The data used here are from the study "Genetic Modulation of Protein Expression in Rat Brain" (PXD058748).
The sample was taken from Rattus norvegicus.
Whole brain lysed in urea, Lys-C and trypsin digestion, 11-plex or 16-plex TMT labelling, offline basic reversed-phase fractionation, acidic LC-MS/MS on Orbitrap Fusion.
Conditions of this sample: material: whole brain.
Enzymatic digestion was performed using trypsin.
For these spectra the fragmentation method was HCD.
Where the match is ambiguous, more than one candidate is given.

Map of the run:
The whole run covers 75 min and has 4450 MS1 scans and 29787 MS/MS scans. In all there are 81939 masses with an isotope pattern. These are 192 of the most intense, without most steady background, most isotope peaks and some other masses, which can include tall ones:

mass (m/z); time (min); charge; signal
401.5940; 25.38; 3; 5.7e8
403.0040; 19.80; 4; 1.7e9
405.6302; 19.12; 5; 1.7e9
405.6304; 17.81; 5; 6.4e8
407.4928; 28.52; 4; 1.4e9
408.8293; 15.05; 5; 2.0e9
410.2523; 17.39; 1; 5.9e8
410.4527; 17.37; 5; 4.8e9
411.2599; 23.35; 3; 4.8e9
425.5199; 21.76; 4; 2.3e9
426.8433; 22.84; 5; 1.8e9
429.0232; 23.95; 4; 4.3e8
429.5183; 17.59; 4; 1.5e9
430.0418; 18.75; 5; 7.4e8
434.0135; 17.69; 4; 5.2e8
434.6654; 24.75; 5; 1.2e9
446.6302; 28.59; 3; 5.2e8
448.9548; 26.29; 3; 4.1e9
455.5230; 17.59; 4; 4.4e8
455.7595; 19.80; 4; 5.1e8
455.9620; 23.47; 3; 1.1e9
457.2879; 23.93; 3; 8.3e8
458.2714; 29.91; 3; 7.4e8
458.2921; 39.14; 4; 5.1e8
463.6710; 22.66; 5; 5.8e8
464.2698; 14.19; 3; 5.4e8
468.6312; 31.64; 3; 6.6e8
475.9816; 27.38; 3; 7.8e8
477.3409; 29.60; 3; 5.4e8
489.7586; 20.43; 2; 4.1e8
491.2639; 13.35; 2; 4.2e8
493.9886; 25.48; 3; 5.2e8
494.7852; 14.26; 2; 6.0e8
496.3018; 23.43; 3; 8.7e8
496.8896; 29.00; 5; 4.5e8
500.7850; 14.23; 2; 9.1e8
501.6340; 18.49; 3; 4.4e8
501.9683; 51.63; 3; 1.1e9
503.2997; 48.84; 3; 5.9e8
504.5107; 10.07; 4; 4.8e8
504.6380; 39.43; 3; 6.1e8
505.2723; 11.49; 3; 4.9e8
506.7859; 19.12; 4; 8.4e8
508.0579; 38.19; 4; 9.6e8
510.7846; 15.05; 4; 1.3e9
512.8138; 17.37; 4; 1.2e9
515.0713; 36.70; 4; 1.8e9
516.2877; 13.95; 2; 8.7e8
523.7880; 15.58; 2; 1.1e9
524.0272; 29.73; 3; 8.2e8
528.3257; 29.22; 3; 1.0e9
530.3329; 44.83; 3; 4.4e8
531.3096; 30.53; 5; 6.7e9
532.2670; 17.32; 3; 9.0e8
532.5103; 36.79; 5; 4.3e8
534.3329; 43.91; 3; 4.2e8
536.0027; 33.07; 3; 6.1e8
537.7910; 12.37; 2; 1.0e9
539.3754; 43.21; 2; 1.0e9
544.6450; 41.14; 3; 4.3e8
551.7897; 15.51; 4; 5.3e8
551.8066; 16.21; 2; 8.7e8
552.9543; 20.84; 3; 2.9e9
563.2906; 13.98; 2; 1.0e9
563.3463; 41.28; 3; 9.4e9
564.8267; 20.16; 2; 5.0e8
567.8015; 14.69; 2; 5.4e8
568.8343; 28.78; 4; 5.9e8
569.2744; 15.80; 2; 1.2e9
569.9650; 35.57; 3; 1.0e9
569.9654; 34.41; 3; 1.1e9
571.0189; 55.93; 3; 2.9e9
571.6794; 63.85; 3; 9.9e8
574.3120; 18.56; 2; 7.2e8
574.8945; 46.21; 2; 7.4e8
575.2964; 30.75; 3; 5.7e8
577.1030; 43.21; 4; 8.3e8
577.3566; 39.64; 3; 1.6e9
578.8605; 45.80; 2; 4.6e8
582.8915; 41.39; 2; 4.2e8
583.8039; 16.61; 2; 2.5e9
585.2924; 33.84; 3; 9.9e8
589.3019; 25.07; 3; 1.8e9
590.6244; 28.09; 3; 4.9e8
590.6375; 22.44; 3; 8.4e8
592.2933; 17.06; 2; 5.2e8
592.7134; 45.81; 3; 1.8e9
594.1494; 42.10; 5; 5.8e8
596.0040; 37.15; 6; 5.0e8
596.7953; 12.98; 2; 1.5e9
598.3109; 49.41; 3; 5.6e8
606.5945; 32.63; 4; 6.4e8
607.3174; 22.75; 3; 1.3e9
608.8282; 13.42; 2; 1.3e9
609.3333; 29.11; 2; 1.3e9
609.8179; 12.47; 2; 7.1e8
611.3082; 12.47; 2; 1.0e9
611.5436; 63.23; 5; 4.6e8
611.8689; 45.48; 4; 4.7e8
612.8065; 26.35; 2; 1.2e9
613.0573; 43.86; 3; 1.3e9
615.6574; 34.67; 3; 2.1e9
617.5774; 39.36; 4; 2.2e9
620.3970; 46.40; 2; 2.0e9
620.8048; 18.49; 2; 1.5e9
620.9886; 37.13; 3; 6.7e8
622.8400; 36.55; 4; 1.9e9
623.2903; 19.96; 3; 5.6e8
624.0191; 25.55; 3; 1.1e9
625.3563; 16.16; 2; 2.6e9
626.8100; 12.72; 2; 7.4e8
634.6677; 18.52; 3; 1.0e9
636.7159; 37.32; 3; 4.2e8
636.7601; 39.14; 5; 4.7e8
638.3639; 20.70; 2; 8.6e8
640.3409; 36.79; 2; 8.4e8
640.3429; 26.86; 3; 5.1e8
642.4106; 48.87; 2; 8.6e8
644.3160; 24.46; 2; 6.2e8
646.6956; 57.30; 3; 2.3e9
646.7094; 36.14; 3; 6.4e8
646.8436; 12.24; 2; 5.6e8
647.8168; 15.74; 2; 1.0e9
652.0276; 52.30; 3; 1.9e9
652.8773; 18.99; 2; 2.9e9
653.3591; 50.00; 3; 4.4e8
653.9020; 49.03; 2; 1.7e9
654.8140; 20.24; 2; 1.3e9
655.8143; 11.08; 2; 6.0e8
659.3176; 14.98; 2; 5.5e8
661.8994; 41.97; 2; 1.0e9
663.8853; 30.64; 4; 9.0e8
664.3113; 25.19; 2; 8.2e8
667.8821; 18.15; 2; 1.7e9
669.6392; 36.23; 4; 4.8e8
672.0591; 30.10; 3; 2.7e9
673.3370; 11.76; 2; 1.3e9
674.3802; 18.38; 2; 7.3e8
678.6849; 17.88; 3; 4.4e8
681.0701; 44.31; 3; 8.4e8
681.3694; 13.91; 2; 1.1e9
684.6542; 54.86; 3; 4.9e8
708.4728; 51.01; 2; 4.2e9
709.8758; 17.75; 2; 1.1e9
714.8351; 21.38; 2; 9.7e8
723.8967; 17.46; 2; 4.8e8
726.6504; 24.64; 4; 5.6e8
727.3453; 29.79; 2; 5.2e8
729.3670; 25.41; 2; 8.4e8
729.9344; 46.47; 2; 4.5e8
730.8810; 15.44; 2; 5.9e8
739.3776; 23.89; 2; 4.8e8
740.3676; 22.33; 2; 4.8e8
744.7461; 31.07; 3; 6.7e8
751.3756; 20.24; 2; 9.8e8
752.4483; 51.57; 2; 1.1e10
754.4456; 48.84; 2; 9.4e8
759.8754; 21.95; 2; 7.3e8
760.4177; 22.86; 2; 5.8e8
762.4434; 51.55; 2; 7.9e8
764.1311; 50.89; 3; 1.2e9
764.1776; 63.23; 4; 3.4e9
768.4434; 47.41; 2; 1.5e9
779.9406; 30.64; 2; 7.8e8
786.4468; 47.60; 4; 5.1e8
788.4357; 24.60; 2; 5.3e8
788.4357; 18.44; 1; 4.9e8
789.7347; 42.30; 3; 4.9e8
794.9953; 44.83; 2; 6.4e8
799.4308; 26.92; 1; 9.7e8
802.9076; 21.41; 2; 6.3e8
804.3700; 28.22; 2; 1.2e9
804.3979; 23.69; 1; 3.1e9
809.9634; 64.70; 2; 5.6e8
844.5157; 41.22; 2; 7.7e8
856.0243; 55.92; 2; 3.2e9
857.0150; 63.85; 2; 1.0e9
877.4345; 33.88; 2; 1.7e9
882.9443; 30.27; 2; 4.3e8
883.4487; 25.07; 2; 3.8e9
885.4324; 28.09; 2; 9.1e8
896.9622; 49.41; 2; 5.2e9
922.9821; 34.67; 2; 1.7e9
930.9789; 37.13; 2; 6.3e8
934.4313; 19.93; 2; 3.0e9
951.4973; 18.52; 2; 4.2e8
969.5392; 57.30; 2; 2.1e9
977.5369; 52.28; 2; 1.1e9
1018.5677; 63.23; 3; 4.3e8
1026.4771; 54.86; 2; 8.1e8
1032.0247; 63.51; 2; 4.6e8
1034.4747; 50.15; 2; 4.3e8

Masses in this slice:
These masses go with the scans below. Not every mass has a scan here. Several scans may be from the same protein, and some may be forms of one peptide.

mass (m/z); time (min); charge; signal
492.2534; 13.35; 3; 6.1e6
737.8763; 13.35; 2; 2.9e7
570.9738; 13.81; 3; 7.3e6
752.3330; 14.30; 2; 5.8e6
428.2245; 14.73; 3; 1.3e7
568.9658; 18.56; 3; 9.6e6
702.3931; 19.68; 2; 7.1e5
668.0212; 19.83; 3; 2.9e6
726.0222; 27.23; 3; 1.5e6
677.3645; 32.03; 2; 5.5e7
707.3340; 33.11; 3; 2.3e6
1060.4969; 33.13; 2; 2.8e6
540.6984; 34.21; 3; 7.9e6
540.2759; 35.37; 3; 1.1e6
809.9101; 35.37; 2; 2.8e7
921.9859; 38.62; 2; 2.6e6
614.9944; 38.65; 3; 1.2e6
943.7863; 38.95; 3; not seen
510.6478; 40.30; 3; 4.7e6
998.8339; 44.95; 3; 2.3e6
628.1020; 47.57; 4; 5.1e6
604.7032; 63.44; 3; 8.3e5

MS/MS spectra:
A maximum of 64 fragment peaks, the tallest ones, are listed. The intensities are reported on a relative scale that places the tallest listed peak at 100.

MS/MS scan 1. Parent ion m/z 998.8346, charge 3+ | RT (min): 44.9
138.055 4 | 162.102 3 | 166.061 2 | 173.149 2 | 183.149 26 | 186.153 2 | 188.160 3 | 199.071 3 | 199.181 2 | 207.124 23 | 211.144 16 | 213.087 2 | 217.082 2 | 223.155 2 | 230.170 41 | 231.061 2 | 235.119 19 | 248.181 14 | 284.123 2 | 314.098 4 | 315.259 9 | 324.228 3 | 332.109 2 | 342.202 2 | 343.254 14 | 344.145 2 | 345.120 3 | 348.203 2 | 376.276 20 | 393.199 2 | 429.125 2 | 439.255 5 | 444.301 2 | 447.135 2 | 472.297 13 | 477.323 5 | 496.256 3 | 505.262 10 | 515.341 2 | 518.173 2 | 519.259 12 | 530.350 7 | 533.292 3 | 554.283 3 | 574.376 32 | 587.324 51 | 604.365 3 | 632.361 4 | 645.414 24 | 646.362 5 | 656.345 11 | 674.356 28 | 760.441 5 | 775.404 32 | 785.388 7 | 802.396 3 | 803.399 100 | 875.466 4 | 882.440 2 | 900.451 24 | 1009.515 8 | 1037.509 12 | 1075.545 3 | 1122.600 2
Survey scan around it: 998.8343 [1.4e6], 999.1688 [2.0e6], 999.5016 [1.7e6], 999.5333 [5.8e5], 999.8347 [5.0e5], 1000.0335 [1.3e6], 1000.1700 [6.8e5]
Matches:
1. [TMT6plex]-IEDSEPHIPLIDDTDAEDDAPTK[TMT6plex] 99%
Peak assignments: 376.276 [y1], 477.323 [y2], 574.376 [y3], 645.414 [y4], 760.441 [y5], 875.466 [y6], 1075.545 [y8], 343.254 [b1], 472.297 [b2], 587.324 [b3], 674.356 [b4], 803.399 [b5], 900.451 [b6], 1037.509 [b7], 519.259 [b7^2], 656.345 [b4-H2O], 785.388 [b5-H2O], 882.440 [b6-H2O], 315.259 [a1], 444.301 [a2], 646.362 [a4], 775.404 [a5], 1009.515 [a7], 183.149 [internal IP-CO], 199.071 [internal SE-H2O], 207.124 [internal PH-CO], 211.144 [internal IP], 217.082 [internal SE], 231.061 [internal DD], 235.119 [internal PH], 284.123 [internal DAP], 314.098 [internal EDS-H2O], 324.228 [internal IPL], 332.109 [internal EDS], 342.202 [internal LID], 344.145 [internal IDD], 348.203 [internal PHI], 439.255 [internal PLID], 447.135 [internal DDTD], 554.283 [internal PLIDD], 230.170 [cleaved tag]

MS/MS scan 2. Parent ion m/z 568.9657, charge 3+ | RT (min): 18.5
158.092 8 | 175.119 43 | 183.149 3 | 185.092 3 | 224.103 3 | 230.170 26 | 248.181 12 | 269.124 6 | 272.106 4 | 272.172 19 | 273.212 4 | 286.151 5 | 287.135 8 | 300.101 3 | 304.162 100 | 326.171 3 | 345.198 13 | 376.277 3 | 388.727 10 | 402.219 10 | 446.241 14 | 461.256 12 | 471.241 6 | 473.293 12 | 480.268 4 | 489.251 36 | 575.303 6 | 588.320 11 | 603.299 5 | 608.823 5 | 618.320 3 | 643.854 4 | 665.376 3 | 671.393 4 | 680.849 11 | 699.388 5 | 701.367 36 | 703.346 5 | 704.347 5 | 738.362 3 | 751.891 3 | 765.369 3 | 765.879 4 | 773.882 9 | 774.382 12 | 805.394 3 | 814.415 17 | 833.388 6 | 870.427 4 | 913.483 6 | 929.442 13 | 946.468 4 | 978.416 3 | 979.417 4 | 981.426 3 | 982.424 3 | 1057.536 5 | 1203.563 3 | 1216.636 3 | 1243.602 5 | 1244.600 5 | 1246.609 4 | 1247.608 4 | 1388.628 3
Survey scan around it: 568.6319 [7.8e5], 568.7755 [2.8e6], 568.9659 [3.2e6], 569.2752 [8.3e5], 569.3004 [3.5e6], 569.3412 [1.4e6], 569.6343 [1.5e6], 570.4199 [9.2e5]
Matches:
1. [TMT6plex]-DGSPLDDK[TMT6plex]DER 99%
Peak assignments: 175.119 [y1], 304.162 [y2], 388.727 [y4^2], 446.241 [y5^2], 1216.636 [y8], 608.823 [y8^2], 680.849 [y10^2], 345.198 [b1], 402.219 [b2], 489.251 [b3], 699.388 [b5], 814.415 [b6], 929.442 [b7], 643.854 [b8^2], 701.367 [b9^2], 158.092 [y1-NH3], 286.151 [y2-H2O], 287.135 [y2-NH3], 471.241 [b3-H2O], 461.256 [a3], 671.393 [a5], 185.092 [internal SP], 326.171 [internal PLD], 473.293 [internal DK[TMT6plex]], 588.320 [internal DDK[TMT6plex]], 703.346 [internal DDK[TMT6plex]D], 913.483 [internal PLDDK[TMT6plex]D], 230.170 [cleaved tag]

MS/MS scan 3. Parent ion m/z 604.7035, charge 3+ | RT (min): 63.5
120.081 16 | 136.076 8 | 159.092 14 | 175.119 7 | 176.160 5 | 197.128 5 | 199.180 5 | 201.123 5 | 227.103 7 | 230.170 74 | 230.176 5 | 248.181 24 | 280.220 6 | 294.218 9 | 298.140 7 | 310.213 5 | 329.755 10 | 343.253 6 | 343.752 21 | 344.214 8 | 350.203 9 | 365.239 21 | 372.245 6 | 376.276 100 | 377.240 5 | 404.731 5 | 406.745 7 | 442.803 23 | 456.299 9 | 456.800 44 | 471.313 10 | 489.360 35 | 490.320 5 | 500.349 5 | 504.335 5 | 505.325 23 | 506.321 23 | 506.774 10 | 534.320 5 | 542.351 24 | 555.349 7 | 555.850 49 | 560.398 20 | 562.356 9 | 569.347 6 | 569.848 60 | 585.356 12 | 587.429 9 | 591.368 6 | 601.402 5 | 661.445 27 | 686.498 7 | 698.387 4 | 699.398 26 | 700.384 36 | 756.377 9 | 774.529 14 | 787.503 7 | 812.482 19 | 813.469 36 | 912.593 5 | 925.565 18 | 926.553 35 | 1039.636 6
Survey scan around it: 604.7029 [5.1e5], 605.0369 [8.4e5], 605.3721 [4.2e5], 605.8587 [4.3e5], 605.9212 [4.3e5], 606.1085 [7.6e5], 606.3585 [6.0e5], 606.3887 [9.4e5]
Matches:
1. [TMT6plex]-AAVAPVTWSVISLLR 90%
Peak assignments: 175.119 [y1], 601.402 [y5], 787.503 [y7], 372.245 [b2], 471.313 [b3], 542.351 [b4], 159.092 [imm W], 230.170 [cleaved tag]

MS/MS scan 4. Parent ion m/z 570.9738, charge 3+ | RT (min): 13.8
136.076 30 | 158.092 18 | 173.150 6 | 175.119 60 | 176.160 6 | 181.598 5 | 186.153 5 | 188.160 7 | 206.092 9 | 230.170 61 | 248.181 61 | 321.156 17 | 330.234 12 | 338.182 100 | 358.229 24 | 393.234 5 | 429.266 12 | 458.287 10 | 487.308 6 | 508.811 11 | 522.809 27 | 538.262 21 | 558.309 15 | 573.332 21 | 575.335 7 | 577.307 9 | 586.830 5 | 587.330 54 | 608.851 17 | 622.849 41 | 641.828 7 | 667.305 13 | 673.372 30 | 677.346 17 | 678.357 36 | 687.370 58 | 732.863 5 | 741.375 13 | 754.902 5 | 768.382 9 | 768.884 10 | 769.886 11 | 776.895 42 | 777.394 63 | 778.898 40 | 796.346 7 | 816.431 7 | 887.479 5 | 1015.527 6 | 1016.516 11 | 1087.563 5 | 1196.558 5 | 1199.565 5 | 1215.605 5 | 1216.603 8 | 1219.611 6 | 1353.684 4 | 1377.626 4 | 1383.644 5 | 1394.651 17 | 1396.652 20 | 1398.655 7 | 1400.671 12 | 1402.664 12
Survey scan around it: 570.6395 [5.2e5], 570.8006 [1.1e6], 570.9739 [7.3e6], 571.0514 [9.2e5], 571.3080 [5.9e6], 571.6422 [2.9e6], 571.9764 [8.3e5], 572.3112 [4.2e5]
Matches:
1. [TMT6plex]-QAEK[TMT6plex]EEAEYR 99%
Peak assignments: 175.119 [y1], 338.182 [y2], 538.262 [y4], 667.305 [y5], 796.346 [y6], 577.307 [y7^2], 641.828 [y8^2], 1353.684 [y9], 677.346 [y9^2], 358.229 [b1], 429.266 [b2], 558.309 [b3], 458.287 [b4^2], 522.809 [b5^2], 587.330 [b6^2], 622.849 [b7^2], 687.370 [b8^2], 158.092 [y1-NH3], 321.156 [y2-NH3], 330.234 [a1], 487.308 [internal EK[TMT6plex]], 136.076 [imm Y], 230.170 [cleaved tag]

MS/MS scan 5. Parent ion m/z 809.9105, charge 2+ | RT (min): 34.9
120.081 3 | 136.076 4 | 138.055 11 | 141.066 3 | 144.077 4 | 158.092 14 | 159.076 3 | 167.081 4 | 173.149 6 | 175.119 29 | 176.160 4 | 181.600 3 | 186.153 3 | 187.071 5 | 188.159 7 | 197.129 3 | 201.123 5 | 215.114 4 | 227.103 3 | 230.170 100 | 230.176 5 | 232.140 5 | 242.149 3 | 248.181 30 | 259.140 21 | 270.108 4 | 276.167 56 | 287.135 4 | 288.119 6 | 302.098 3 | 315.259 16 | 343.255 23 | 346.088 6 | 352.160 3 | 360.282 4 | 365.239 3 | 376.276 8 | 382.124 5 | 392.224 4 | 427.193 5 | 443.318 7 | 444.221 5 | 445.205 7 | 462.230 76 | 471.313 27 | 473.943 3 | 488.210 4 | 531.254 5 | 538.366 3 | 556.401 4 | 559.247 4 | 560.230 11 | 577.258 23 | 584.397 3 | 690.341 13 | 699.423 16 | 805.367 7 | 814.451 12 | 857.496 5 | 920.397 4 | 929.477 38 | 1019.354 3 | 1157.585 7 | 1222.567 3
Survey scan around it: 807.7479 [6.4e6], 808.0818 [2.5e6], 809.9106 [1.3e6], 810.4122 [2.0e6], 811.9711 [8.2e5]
Matches:
1. [TMT6plex]-LQLDDDIDGETR 99%
Peak assignments: 175.119 [y1], 276.167 [y2], 462.230 [y4], 577.258 [y5], 690.341 [y6], 805.367 [y7], 920.397 [y8], 343.255 [b1], 471.313 [b2], 584.397 [b3], 699.423 [b4], 814.451 [b5], 929.477 [b6], 1157.585 [b8], 158.092 [y1-NH3], 259.140 [y2-NH3], 444.221 [y4-H2O], 445.205 [y4-NH3], 559.247 [y5-H2O], 560.230 [y5-NH3], 315.259 [a1], 443.318 [a2], 556.401 [a3], 159.076 [internal GE-CO], 187.071 [internal GE], 242.149 [internal QL], 270.108 [internal GET-H2O], 288.119 [internal GET], 302.098 [internal DGE], 346.088 [internal DDD], 230.170 [cleaved tag]

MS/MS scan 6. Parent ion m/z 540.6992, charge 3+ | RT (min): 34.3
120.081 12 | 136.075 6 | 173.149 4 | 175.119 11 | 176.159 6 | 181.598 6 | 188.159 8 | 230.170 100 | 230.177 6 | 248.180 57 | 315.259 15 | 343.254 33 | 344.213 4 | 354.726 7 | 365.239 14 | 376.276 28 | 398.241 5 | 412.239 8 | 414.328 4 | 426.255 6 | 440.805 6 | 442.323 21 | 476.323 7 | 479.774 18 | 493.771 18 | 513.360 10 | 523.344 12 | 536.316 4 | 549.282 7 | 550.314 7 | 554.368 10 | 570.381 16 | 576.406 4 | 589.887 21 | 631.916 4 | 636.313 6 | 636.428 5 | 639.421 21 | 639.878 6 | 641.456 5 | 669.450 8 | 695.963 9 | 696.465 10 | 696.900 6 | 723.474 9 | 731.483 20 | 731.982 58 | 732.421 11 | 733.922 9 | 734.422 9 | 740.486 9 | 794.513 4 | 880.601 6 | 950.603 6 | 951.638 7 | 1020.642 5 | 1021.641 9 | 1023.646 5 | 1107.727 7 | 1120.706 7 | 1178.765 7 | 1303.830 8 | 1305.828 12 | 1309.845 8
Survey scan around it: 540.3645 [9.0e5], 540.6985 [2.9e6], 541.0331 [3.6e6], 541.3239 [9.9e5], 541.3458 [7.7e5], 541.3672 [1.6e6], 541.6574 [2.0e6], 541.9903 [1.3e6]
Matches:
1. [TMT6plex]-LVAGVAFK[TMT6plex]K[TMT6plex] 99%
Peak assignments: 376.276 [y1], 880.601 [y3], 440.805 [y3^2], 951.638 [y4], 476.323 [y4^2], 1107.727 [y6], 554.368 [y6^2], 1178.765 [y7], 589.887 [y7^2], 639.421 [y8^2], 343.254 [b1], 442.323 [b2], 513.360 [b3], 570.381 [b4], 669.450 [b5], 740.486 [b6], 315.259 [a1], 414.328 [a2], 641.456 [a5], 120.081 [imm F], 230.170 [cleaved tag]

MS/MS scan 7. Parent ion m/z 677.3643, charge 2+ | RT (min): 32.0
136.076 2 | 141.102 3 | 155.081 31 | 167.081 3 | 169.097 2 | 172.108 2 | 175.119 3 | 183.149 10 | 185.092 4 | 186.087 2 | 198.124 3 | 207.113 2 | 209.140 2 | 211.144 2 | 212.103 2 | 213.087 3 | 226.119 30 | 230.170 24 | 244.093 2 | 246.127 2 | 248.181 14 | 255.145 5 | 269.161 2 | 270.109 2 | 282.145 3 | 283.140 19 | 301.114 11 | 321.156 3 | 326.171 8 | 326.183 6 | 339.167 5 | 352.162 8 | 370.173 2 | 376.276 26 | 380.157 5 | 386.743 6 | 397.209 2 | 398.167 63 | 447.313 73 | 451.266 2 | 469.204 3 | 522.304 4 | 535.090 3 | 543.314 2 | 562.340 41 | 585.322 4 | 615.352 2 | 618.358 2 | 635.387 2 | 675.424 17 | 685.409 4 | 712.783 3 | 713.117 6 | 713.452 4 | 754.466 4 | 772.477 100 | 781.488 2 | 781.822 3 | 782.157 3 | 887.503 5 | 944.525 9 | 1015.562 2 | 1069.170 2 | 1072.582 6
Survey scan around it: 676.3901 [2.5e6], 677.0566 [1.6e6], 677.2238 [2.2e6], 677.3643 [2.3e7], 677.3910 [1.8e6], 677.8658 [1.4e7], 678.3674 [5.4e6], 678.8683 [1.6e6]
Matches:
1. [Acetyl]-AAPGAGDPLDAK[TMT6plex] 99%
Peak assignments: 376.276 [y1], 447.313 [y2], 562.340 [y3], 675.424 [y4], 772.477 [y5], 887.503 [y6], 944.525 [y7], 1015.562 [y8], 1072.582 [y9], 585.322 [y10^2], 185.092 [b2], 282.145 [b3], 339.167 [b4], 754.466 [y5-H2O], 167.081 [b2-H2O], 321.156 [b4-H2O], 141.102 [internal AP-CO], 155.081 [internal PG], 169.097 [internal AP], 183.149 [internal PL-CO], 186.087 [internal GAG], 211.144 [internal PL], 213.087 [internal DP], 226.119 [internal APG], 244.093 [internal AGD], 270.109 [internal GDP], 283.140 [internal PGAG], 301.114 [internal GAGD], 326.171 [internal DPL], 397.209 [internal PLDA], 398.167 [internal PGAGD], 230.170 [cleaved tag]

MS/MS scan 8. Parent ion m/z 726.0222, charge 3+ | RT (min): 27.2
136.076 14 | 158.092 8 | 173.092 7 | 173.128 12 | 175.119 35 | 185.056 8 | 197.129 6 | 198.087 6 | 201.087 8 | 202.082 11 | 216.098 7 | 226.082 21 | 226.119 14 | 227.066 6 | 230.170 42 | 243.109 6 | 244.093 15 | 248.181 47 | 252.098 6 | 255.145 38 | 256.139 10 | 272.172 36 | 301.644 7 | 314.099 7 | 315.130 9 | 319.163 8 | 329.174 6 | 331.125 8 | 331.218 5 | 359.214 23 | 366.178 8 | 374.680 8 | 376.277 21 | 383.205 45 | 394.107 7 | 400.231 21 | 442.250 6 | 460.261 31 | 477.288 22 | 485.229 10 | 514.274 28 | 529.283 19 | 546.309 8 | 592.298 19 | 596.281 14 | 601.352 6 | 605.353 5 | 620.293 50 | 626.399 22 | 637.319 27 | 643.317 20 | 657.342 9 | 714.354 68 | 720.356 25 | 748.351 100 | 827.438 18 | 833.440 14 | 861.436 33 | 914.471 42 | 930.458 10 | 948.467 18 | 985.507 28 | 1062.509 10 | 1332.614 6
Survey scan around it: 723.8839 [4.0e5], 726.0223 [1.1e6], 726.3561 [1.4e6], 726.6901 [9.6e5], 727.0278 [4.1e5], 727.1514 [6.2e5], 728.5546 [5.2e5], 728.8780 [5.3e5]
Matches:
1. [TMT6plex]-ETC[Carbamidomethyl]QLSNEASIAENQPR 99%
Peak assignments: 175.119 [y1], 272.172 [y2], 400.231 [y3], 514.274 [y4], 643.317 [y5], 714.354 [y6], 827.438 [y7], 914.471 [y8], 985.507 [y9], 359.214 [b1], 460.261 [b2], 620.293 [b3], 748.351 [b4], 861.436 [b5], 948.467 [b6], 1062.509 [b7], 158.092 [y1-NH3], 255.145 [y2-NH3], 383.205 [y3-NH3], 442.250 [b2-H2O], 930.458 [b6-H2O], 331.218 [a1], 592.298 [a3], 720.356 [a4], 833.440 [a5], 173.092 [internal EA-CO], 201.087 [internal EA], 202.082 [internal SN], 216.098 [internal NE-CO], 226.082 [internal NE-H2O], 226.119 [internal QP], 243.109 [internal NQ], 244.093 [internal NE], 315.130 [internal NEA], 331.125 [internal SNE], 230.170 [cleaved tag]

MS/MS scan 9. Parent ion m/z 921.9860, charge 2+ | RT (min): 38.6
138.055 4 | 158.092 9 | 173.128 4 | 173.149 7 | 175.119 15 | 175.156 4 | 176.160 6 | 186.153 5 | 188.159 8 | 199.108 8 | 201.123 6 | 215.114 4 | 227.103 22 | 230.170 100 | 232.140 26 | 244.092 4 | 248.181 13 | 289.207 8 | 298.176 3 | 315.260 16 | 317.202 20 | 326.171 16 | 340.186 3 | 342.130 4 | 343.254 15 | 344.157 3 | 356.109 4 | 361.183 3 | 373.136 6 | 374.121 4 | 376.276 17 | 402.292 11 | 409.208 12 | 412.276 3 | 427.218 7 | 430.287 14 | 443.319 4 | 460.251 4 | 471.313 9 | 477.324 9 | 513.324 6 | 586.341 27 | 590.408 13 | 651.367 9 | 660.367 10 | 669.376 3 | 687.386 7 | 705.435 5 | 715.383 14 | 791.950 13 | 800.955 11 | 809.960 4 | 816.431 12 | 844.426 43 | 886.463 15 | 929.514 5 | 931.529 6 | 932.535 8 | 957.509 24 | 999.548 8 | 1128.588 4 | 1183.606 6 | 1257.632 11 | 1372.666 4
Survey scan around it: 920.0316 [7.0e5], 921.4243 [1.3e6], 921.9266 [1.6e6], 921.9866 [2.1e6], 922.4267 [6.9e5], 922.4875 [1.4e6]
Matches:
1. [TMT6plex]-LQDEELPEVTVEGR 99%
Peak assignments: 175.119 [y1], 232.140 [y2], 361.183 [y3], 460.251 [y4], 660.367 [y6], 886.463 [y8], 999.548 [y9], 1128.588 [y10], 1257.632 [y11], 1372.666 [y12], 343.254 [b1], 471.313 [b2], 586.341 [b3], 715.383 [b4], 844.426 [b5], 957.509 [b6], 1183.606 [b8], 158.092 [y1-NH3], 215.114 [y2-NH3], 344.157 [y3-NH3], 315.260 [a1], 443.319 [a2], 687.386 [a4], 816.431 [a5], 929.514 [a6], 326.171 [internal PEV], 340.186 [internal ELP], 356.109 [internal DEE-H2O], 373.136 [internal QDE], 374.121 [internal DEE], 427.218 [internal PEVT], 230.170 [cleaved tag]

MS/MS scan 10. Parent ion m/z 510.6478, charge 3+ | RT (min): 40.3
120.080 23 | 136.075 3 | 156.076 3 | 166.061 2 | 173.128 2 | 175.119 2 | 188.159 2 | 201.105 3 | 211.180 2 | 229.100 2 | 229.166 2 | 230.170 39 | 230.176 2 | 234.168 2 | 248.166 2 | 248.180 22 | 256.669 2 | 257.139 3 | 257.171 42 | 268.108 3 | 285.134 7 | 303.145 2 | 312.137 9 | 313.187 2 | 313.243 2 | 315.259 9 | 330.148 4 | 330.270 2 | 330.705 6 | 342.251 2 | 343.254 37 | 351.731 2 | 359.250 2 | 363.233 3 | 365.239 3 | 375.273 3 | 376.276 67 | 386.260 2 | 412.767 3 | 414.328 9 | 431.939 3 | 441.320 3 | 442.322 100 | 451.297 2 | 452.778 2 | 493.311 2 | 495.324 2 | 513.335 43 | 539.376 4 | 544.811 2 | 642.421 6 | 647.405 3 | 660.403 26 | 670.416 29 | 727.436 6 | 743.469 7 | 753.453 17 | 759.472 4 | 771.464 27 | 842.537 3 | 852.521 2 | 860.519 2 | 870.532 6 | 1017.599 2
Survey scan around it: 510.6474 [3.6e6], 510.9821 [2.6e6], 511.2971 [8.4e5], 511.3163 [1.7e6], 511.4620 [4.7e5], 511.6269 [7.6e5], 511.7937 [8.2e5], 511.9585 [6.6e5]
Matches:
1. [TMT6plex]-LVPMTVFHK[TMT6plex] 99%
Peak assignments: 376.276 [y1], 513.335 [y2], 257.171 [y2^2], 660.403 [y3], 330.705 [y3^2], 759.472 [y4], 860.519 [y5], 544.811 [y7^2], 343.254 [b1], 442.322 [b2], 539.376 [b3], 670.416 [b4], 771.464 [b5], 870.532 [b6], 1017.599 [b7], 359.250 [y1-NH3], 495.324 [y2-H2O], 753.453 [b5-H2O], 852.521 [b6-H2O], 315.259 [a1], 414.328 [a2], 642.421 [a4], 743.469 [a5], 842.537 [a6], 201.105 [internal PM-CO], 229.100 [internal PM], 257.139 [internal FH-CO], 285.134 [internal FH], 312.137 [internal PMT-H2O], 330.148 [internal PMT], 120.080 [imm F], 230.170 [cleaved tag]

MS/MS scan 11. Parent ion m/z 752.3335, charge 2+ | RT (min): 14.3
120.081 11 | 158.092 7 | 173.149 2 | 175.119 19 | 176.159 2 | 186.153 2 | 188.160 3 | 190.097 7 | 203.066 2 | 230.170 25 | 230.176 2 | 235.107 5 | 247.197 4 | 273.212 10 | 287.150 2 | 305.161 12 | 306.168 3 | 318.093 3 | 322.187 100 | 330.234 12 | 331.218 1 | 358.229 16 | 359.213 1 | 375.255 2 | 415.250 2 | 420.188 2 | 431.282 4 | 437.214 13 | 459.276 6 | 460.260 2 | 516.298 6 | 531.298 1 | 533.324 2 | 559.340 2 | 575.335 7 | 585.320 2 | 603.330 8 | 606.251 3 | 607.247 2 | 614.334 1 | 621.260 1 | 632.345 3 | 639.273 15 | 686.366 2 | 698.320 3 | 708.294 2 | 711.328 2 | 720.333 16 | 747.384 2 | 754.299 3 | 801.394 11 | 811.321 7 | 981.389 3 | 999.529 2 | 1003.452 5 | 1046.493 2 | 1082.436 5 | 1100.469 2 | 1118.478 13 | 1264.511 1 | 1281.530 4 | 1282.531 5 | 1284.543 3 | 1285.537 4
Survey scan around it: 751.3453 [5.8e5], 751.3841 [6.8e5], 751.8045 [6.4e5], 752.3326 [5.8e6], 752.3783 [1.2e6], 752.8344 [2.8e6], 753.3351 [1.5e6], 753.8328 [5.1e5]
Matches:
1. [TMT6plex]-QTGSM[Oxidation]DSDDFR 99%
Peak assignments: 175.119 [y1], 322.187 [y2], 437.214 [y3], 639.273 [y5], 754.299 [y6], 358.229 [b1], 459.276 [b2], 516.298 [b3], 603.330 [b4], 158.092 [y1-NH3], 305.161 [y2-NH3], 420.188 [y3-NH3], 621.260 [y5-H2O], 981.389 [y9-CH4SO], 1082.436 [y10-CH4SO], 585.320 [b4-H2O], 686.366 [b5-CH4SO], 801.394 [b6-CH4SO], 1003.452 [b8-CH4SO], 1118.478 [b9-CH4SO], 330.234 [a1], 431.282 [a2], 575.335 [a4], 720.333 [prec-CH4SO^2], 203.066 [internal DS], 318.093 [internal DSD], 120.081 [imm F], 230.170 [cleaved tag]

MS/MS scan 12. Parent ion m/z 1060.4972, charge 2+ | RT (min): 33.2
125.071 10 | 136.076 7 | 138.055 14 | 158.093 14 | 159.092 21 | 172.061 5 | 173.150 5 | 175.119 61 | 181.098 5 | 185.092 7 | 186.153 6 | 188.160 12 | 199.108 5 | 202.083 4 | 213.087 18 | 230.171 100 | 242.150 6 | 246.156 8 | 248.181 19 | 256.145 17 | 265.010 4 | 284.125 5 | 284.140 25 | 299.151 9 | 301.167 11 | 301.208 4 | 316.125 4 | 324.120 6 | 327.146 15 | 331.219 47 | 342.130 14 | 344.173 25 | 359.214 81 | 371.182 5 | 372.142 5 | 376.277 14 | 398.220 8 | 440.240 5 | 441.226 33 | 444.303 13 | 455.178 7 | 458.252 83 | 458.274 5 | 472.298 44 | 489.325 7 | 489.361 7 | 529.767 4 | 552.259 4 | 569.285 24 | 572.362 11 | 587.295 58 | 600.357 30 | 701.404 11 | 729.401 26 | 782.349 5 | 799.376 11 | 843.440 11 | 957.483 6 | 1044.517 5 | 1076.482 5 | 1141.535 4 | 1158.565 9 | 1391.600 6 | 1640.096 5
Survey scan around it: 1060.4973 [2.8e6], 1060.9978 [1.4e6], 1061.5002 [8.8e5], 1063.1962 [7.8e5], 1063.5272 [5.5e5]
Matches:
1. [TMT6plex]-ELQENNSNYPDEPWR 99%
Peak assignments: 175.119 [y1], 458.252 [y3], 587.295 [y4], 799.376 [y6], 1076.482 [y8], 1391.600 [y11], 359.214 [b1], 472.298 [b2], 600.357 [b3], 729.401 [b4], 843.440 [b5], 957.483 [b6], 1044.517 [b7], 1158.565 [b8], 158.093 [y1-NH3], 344.173 [y2-NH3], 440.240 [y3-H2O], 441.226 [y3-NH3], 569.285 [y4-H2O], 782.349 [y6-NH3], 1141.535 [b8-NH3], 331.219 [a1], 444.303 [a2], 572.362 [a3], 701.404 [a4], 185.092 [internal PD-CO], 202.083 [internal NS], 213.087 [internal PD], 242.150 [internal LQ], 256.145 [internal PW-CO], 284.140 [internal PW], 316.125 [internal NNS], 324.120 [internal PDE-H2O], 342.130 [internal PDE], 136.076 [imm Y], 159.092 [imm W], 230.171 [cleaved tag]

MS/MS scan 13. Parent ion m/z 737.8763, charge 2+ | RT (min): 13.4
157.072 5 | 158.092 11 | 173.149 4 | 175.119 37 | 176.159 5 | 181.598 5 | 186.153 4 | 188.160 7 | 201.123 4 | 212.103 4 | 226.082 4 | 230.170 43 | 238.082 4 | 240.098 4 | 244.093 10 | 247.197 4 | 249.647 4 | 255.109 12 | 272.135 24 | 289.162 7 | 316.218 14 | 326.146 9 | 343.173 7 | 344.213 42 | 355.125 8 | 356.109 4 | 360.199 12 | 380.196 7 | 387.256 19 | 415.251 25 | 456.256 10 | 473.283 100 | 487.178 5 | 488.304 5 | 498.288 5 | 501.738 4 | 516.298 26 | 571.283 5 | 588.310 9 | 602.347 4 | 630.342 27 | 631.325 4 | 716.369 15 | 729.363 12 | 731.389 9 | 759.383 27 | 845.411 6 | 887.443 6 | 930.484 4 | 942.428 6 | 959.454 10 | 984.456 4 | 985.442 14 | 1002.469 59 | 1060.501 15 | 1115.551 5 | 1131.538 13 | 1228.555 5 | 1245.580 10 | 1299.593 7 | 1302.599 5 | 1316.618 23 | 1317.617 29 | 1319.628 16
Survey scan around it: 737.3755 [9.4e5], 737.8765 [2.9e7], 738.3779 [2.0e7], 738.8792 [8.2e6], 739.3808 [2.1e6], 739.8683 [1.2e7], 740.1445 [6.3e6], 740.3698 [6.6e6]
Matches:
1. [TMT6plex]-NATNEQDLANR 99%
Peak assignments: 175.119 [y1], 289.162 [y2], 360.199 [y3], 473.283 [y4], 588.310 [y5], 716.369 [y6], 845.411 [y7], 959.454 [y8], 1060.501 [y9], 1131.538 [y10], 344.213 [b1], 415.251 [b2], 516.298 [b3], 630.342 [b4], 759.383 [b5], 887.443 [b6], 1002.469 [b7], 1115.551 [b8], 158.092 [y1-NH3], 272.135 [y2-NH3], 343.173 [y3-NH3], 456.256 [y4-NH3], 571.283 [y5-NH3], 942.428 [y8-NH3], 498.288 [b3-H2O], 984.456 [b7-H2O], 985.442 [b7-NH3], 316.218 [a1], 387.256 [a2], 488.304 [a3], 602.347 [a4], 731.389 [a5], 729.363 [prec-NH3^2], 226.082 [internal NE-H2O], 244.093 [internal NE], 487.178 [internal NEQD], 230.170 [cleaved tag]

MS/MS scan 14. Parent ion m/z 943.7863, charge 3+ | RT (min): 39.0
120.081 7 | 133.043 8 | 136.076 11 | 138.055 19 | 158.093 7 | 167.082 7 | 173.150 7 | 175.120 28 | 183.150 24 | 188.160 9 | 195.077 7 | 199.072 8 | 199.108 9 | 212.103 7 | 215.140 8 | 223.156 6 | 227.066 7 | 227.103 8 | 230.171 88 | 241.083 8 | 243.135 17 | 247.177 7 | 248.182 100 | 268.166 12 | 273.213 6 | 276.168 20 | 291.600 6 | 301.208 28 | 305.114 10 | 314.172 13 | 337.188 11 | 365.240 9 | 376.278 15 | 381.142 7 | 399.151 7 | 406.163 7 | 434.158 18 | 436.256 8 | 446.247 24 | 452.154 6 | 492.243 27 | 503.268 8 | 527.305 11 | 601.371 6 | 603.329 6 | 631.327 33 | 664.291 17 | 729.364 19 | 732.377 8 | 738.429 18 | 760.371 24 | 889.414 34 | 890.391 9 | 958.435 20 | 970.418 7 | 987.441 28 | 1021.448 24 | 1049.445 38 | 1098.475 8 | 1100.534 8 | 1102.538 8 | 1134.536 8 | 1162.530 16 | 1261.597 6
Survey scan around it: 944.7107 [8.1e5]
Matches:
1. [TMT6plex]-SEGQEEC[Carbamidomethyl]LVPLGSVQPPEGDSETR 99%
Peak assignments: 175.120 [y1], 276.168 [y2], 492.243 [y4], 664.291 [y6], 890.391 [y8], 987.441 [y9], 446.247 [b2], 503.268 [b3], 631.327 [b4], 760.371 [b5], 889.414 [b6], 1049.445 [b7], 1162.530 [b8], 1261.597 [b9], 158.093 [y1-NH3], 970.418 [y9-NH3], 1098.475 [y10-NH3], 603.329 [a4], 732.377 [a5], 1021.448 [a7], 1134.536 [a8], 268.166 [internal PLG], 399.151 [internal PEGD], 133.043 [imm C(cam)], 230.171 [cleaved tag]

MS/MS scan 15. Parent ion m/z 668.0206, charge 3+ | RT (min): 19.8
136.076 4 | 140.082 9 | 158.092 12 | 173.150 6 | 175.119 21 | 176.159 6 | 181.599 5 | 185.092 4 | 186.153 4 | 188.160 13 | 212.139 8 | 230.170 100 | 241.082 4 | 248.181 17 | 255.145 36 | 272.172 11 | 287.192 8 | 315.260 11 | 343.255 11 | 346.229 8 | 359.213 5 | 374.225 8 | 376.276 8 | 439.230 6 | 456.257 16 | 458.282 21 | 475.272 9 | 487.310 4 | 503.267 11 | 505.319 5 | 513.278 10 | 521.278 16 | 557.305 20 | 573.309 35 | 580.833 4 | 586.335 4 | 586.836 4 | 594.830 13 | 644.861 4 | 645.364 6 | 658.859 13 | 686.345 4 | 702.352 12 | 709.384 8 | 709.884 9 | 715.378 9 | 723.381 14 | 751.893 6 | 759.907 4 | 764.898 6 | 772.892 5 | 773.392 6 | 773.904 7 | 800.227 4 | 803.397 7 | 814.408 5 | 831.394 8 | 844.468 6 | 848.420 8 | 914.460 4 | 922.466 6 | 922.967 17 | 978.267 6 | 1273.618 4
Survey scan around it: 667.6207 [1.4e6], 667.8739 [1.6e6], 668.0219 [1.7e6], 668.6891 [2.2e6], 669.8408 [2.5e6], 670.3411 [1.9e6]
Matches:
1. [TMT6plex]-LDDEEK[TMT6plex]QETPSPR 99%
Peak assignments: 175.119 [y1], 272.172 [y2], 456.257 [y4], 557.305 [y5], 686.345 [y6], 814.408 [y7], 586.335 [y8^2], 715.378 [y10^2], 772.892 [y11^2], 343.255 [b1], 458.282 [b2], 573.309 [b3], 702.352 [b4], 831.394 [b5], 594.830 [b6^2], 658.859 [b7^2], 723.381 [b8^2], 773.904 [b9^2], 158.092 [y1-NH3], 255.145 [y2-NH3], 439.230 [y4-NH3], 764.898 [b9-H2O^2], 315.260 [a1], 803.397 [a5], 185.092 [internal PS], 487.310 [internal EK[TMT6plex]], 230.170 [cleaved tag], 586.836 [y8^2 13C], 773.392 [y11^2 13C]

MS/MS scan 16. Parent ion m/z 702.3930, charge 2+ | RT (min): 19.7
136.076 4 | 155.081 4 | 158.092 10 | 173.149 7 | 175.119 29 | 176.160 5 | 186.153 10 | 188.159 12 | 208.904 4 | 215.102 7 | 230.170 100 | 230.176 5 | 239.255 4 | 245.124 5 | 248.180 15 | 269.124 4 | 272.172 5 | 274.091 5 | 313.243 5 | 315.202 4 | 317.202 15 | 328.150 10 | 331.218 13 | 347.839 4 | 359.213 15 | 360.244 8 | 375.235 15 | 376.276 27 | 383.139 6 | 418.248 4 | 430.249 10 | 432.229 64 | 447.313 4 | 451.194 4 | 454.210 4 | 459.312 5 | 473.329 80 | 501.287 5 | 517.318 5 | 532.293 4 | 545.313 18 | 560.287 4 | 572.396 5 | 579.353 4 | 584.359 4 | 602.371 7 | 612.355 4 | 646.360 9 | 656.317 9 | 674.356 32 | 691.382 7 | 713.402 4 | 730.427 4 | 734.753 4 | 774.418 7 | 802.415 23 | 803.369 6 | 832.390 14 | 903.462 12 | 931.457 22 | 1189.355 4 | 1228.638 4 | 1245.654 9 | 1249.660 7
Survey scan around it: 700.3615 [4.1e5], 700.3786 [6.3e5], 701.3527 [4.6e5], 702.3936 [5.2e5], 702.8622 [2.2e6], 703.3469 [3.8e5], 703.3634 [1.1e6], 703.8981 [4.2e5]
Matches:
1. [TMT6plex]-SDLEQEPK[TMT6plex] 99%
Peak assignments: 376.276 [y1], 473.329 [y2], 602.371 [y3], 730.427 [y4], 317.202 [b1], 432.229 [b2], 545.313 [b3], 674.356 [b4], 802.415 [b5], 931.457 [b6], 584.359 [y3-H2O], 713.402 [y4-NH3], 517.318 [a3], 646.360 [a4], 774.418 [a5], 903.462 [a6], 230.170 [cleaved tag]

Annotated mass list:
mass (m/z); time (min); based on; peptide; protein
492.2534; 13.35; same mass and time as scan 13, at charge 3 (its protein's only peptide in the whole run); [TMT6plex]-NATNEQDLANR; Ctnna2 (rests on one peptide)
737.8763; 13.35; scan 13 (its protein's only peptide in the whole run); [TMT6plex]-NATNEQDLANR; Ctnna2 (rests on one peptide)
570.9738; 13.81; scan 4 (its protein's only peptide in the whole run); [TMT6plex]-QAEK[TMT6plex]EEAEYR; Igf1r (rests on one peptide)
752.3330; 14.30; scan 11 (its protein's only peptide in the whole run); [TMT6plex]-QTGSM[Oxidation]DSDDFR; Actn4 (rests on one peptide)
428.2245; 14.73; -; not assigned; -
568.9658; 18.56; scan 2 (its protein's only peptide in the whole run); [TMT6plex]-DGSPLDDK[TMT6plex]DER; Robo1 (rests on one peptide)
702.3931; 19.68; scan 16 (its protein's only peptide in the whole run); [TMT6plex]-SDLEQEPK[TMT6plex]; Ube3d (rests on one peptide)
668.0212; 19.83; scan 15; [TMT6plex]-LDDEEK[TMT6plex]QETPSPR; Reps2
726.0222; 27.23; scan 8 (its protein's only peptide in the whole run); [TMT6plex]-ETC[Carbamidomethyl]QLSNEASIAENQPR; Pop1 (rests on one peptide)
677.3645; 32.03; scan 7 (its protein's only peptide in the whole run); [Acetyl]-AAPGAGDPLDAK[TMT6plex]; Coa3 (rests on one peptide)
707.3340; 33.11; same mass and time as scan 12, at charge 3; [TMT6plex]-ELQENNSNYPDEPWR; Reps2
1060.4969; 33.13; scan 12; [TMT6plex]-ELQENNSNYPDEPWR; Reps2
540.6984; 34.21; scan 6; [TMT6plex]-LVAGVAFK[TMT6plex]K[TMT6plex]; Cct7
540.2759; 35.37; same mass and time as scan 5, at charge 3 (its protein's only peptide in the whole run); [TMT6plex]-LQLDDDIDGETR; Snx30 (rests on one peptide)
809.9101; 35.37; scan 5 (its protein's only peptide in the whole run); [TMT6plex]-LQLDDDIDGETR; Snx30 (rests on one peptide)
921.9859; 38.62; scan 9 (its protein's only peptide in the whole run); [TMT6plex]-LQDEELPEVTVEGR; Ece2 (rests on one peptide)
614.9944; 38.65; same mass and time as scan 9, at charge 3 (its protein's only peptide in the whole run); [TMT6plex]-LQDEELPEVTVEGR; Ece2 (rests on one peptide)
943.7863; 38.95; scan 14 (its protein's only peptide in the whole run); [TMT6plex]-SEGQEEC[Carbamidomethyl]LVPLGSVQPPEGDSETR; Dcaf6 (rests on one peptide)
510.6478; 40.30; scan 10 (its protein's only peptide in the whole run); [TMT6plex]-LVPMTVFHK[TMT6plex]; Prepl (rests on one peptide)
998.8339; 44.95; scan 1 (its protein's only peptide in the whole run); [TMT6plex]-IEDSEPHIPLIDDTDAEDDAPTK[TMT6plex]; Atp2b1 (rests on one peptide)
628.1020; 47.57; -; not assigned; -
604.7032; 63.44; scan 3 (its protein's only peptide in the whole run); [TMT6plex]-AAVAPVTWSVISLLR; Calhm2 (rests on one peptide)

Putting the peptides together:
- Scans 12 and 15: 2 peptides of RALBP1 associated Eps domain containing 2 (Reps2, A0A8I6G7F0). These scans cover residues 163-175 and 250-264 of its 569 residues.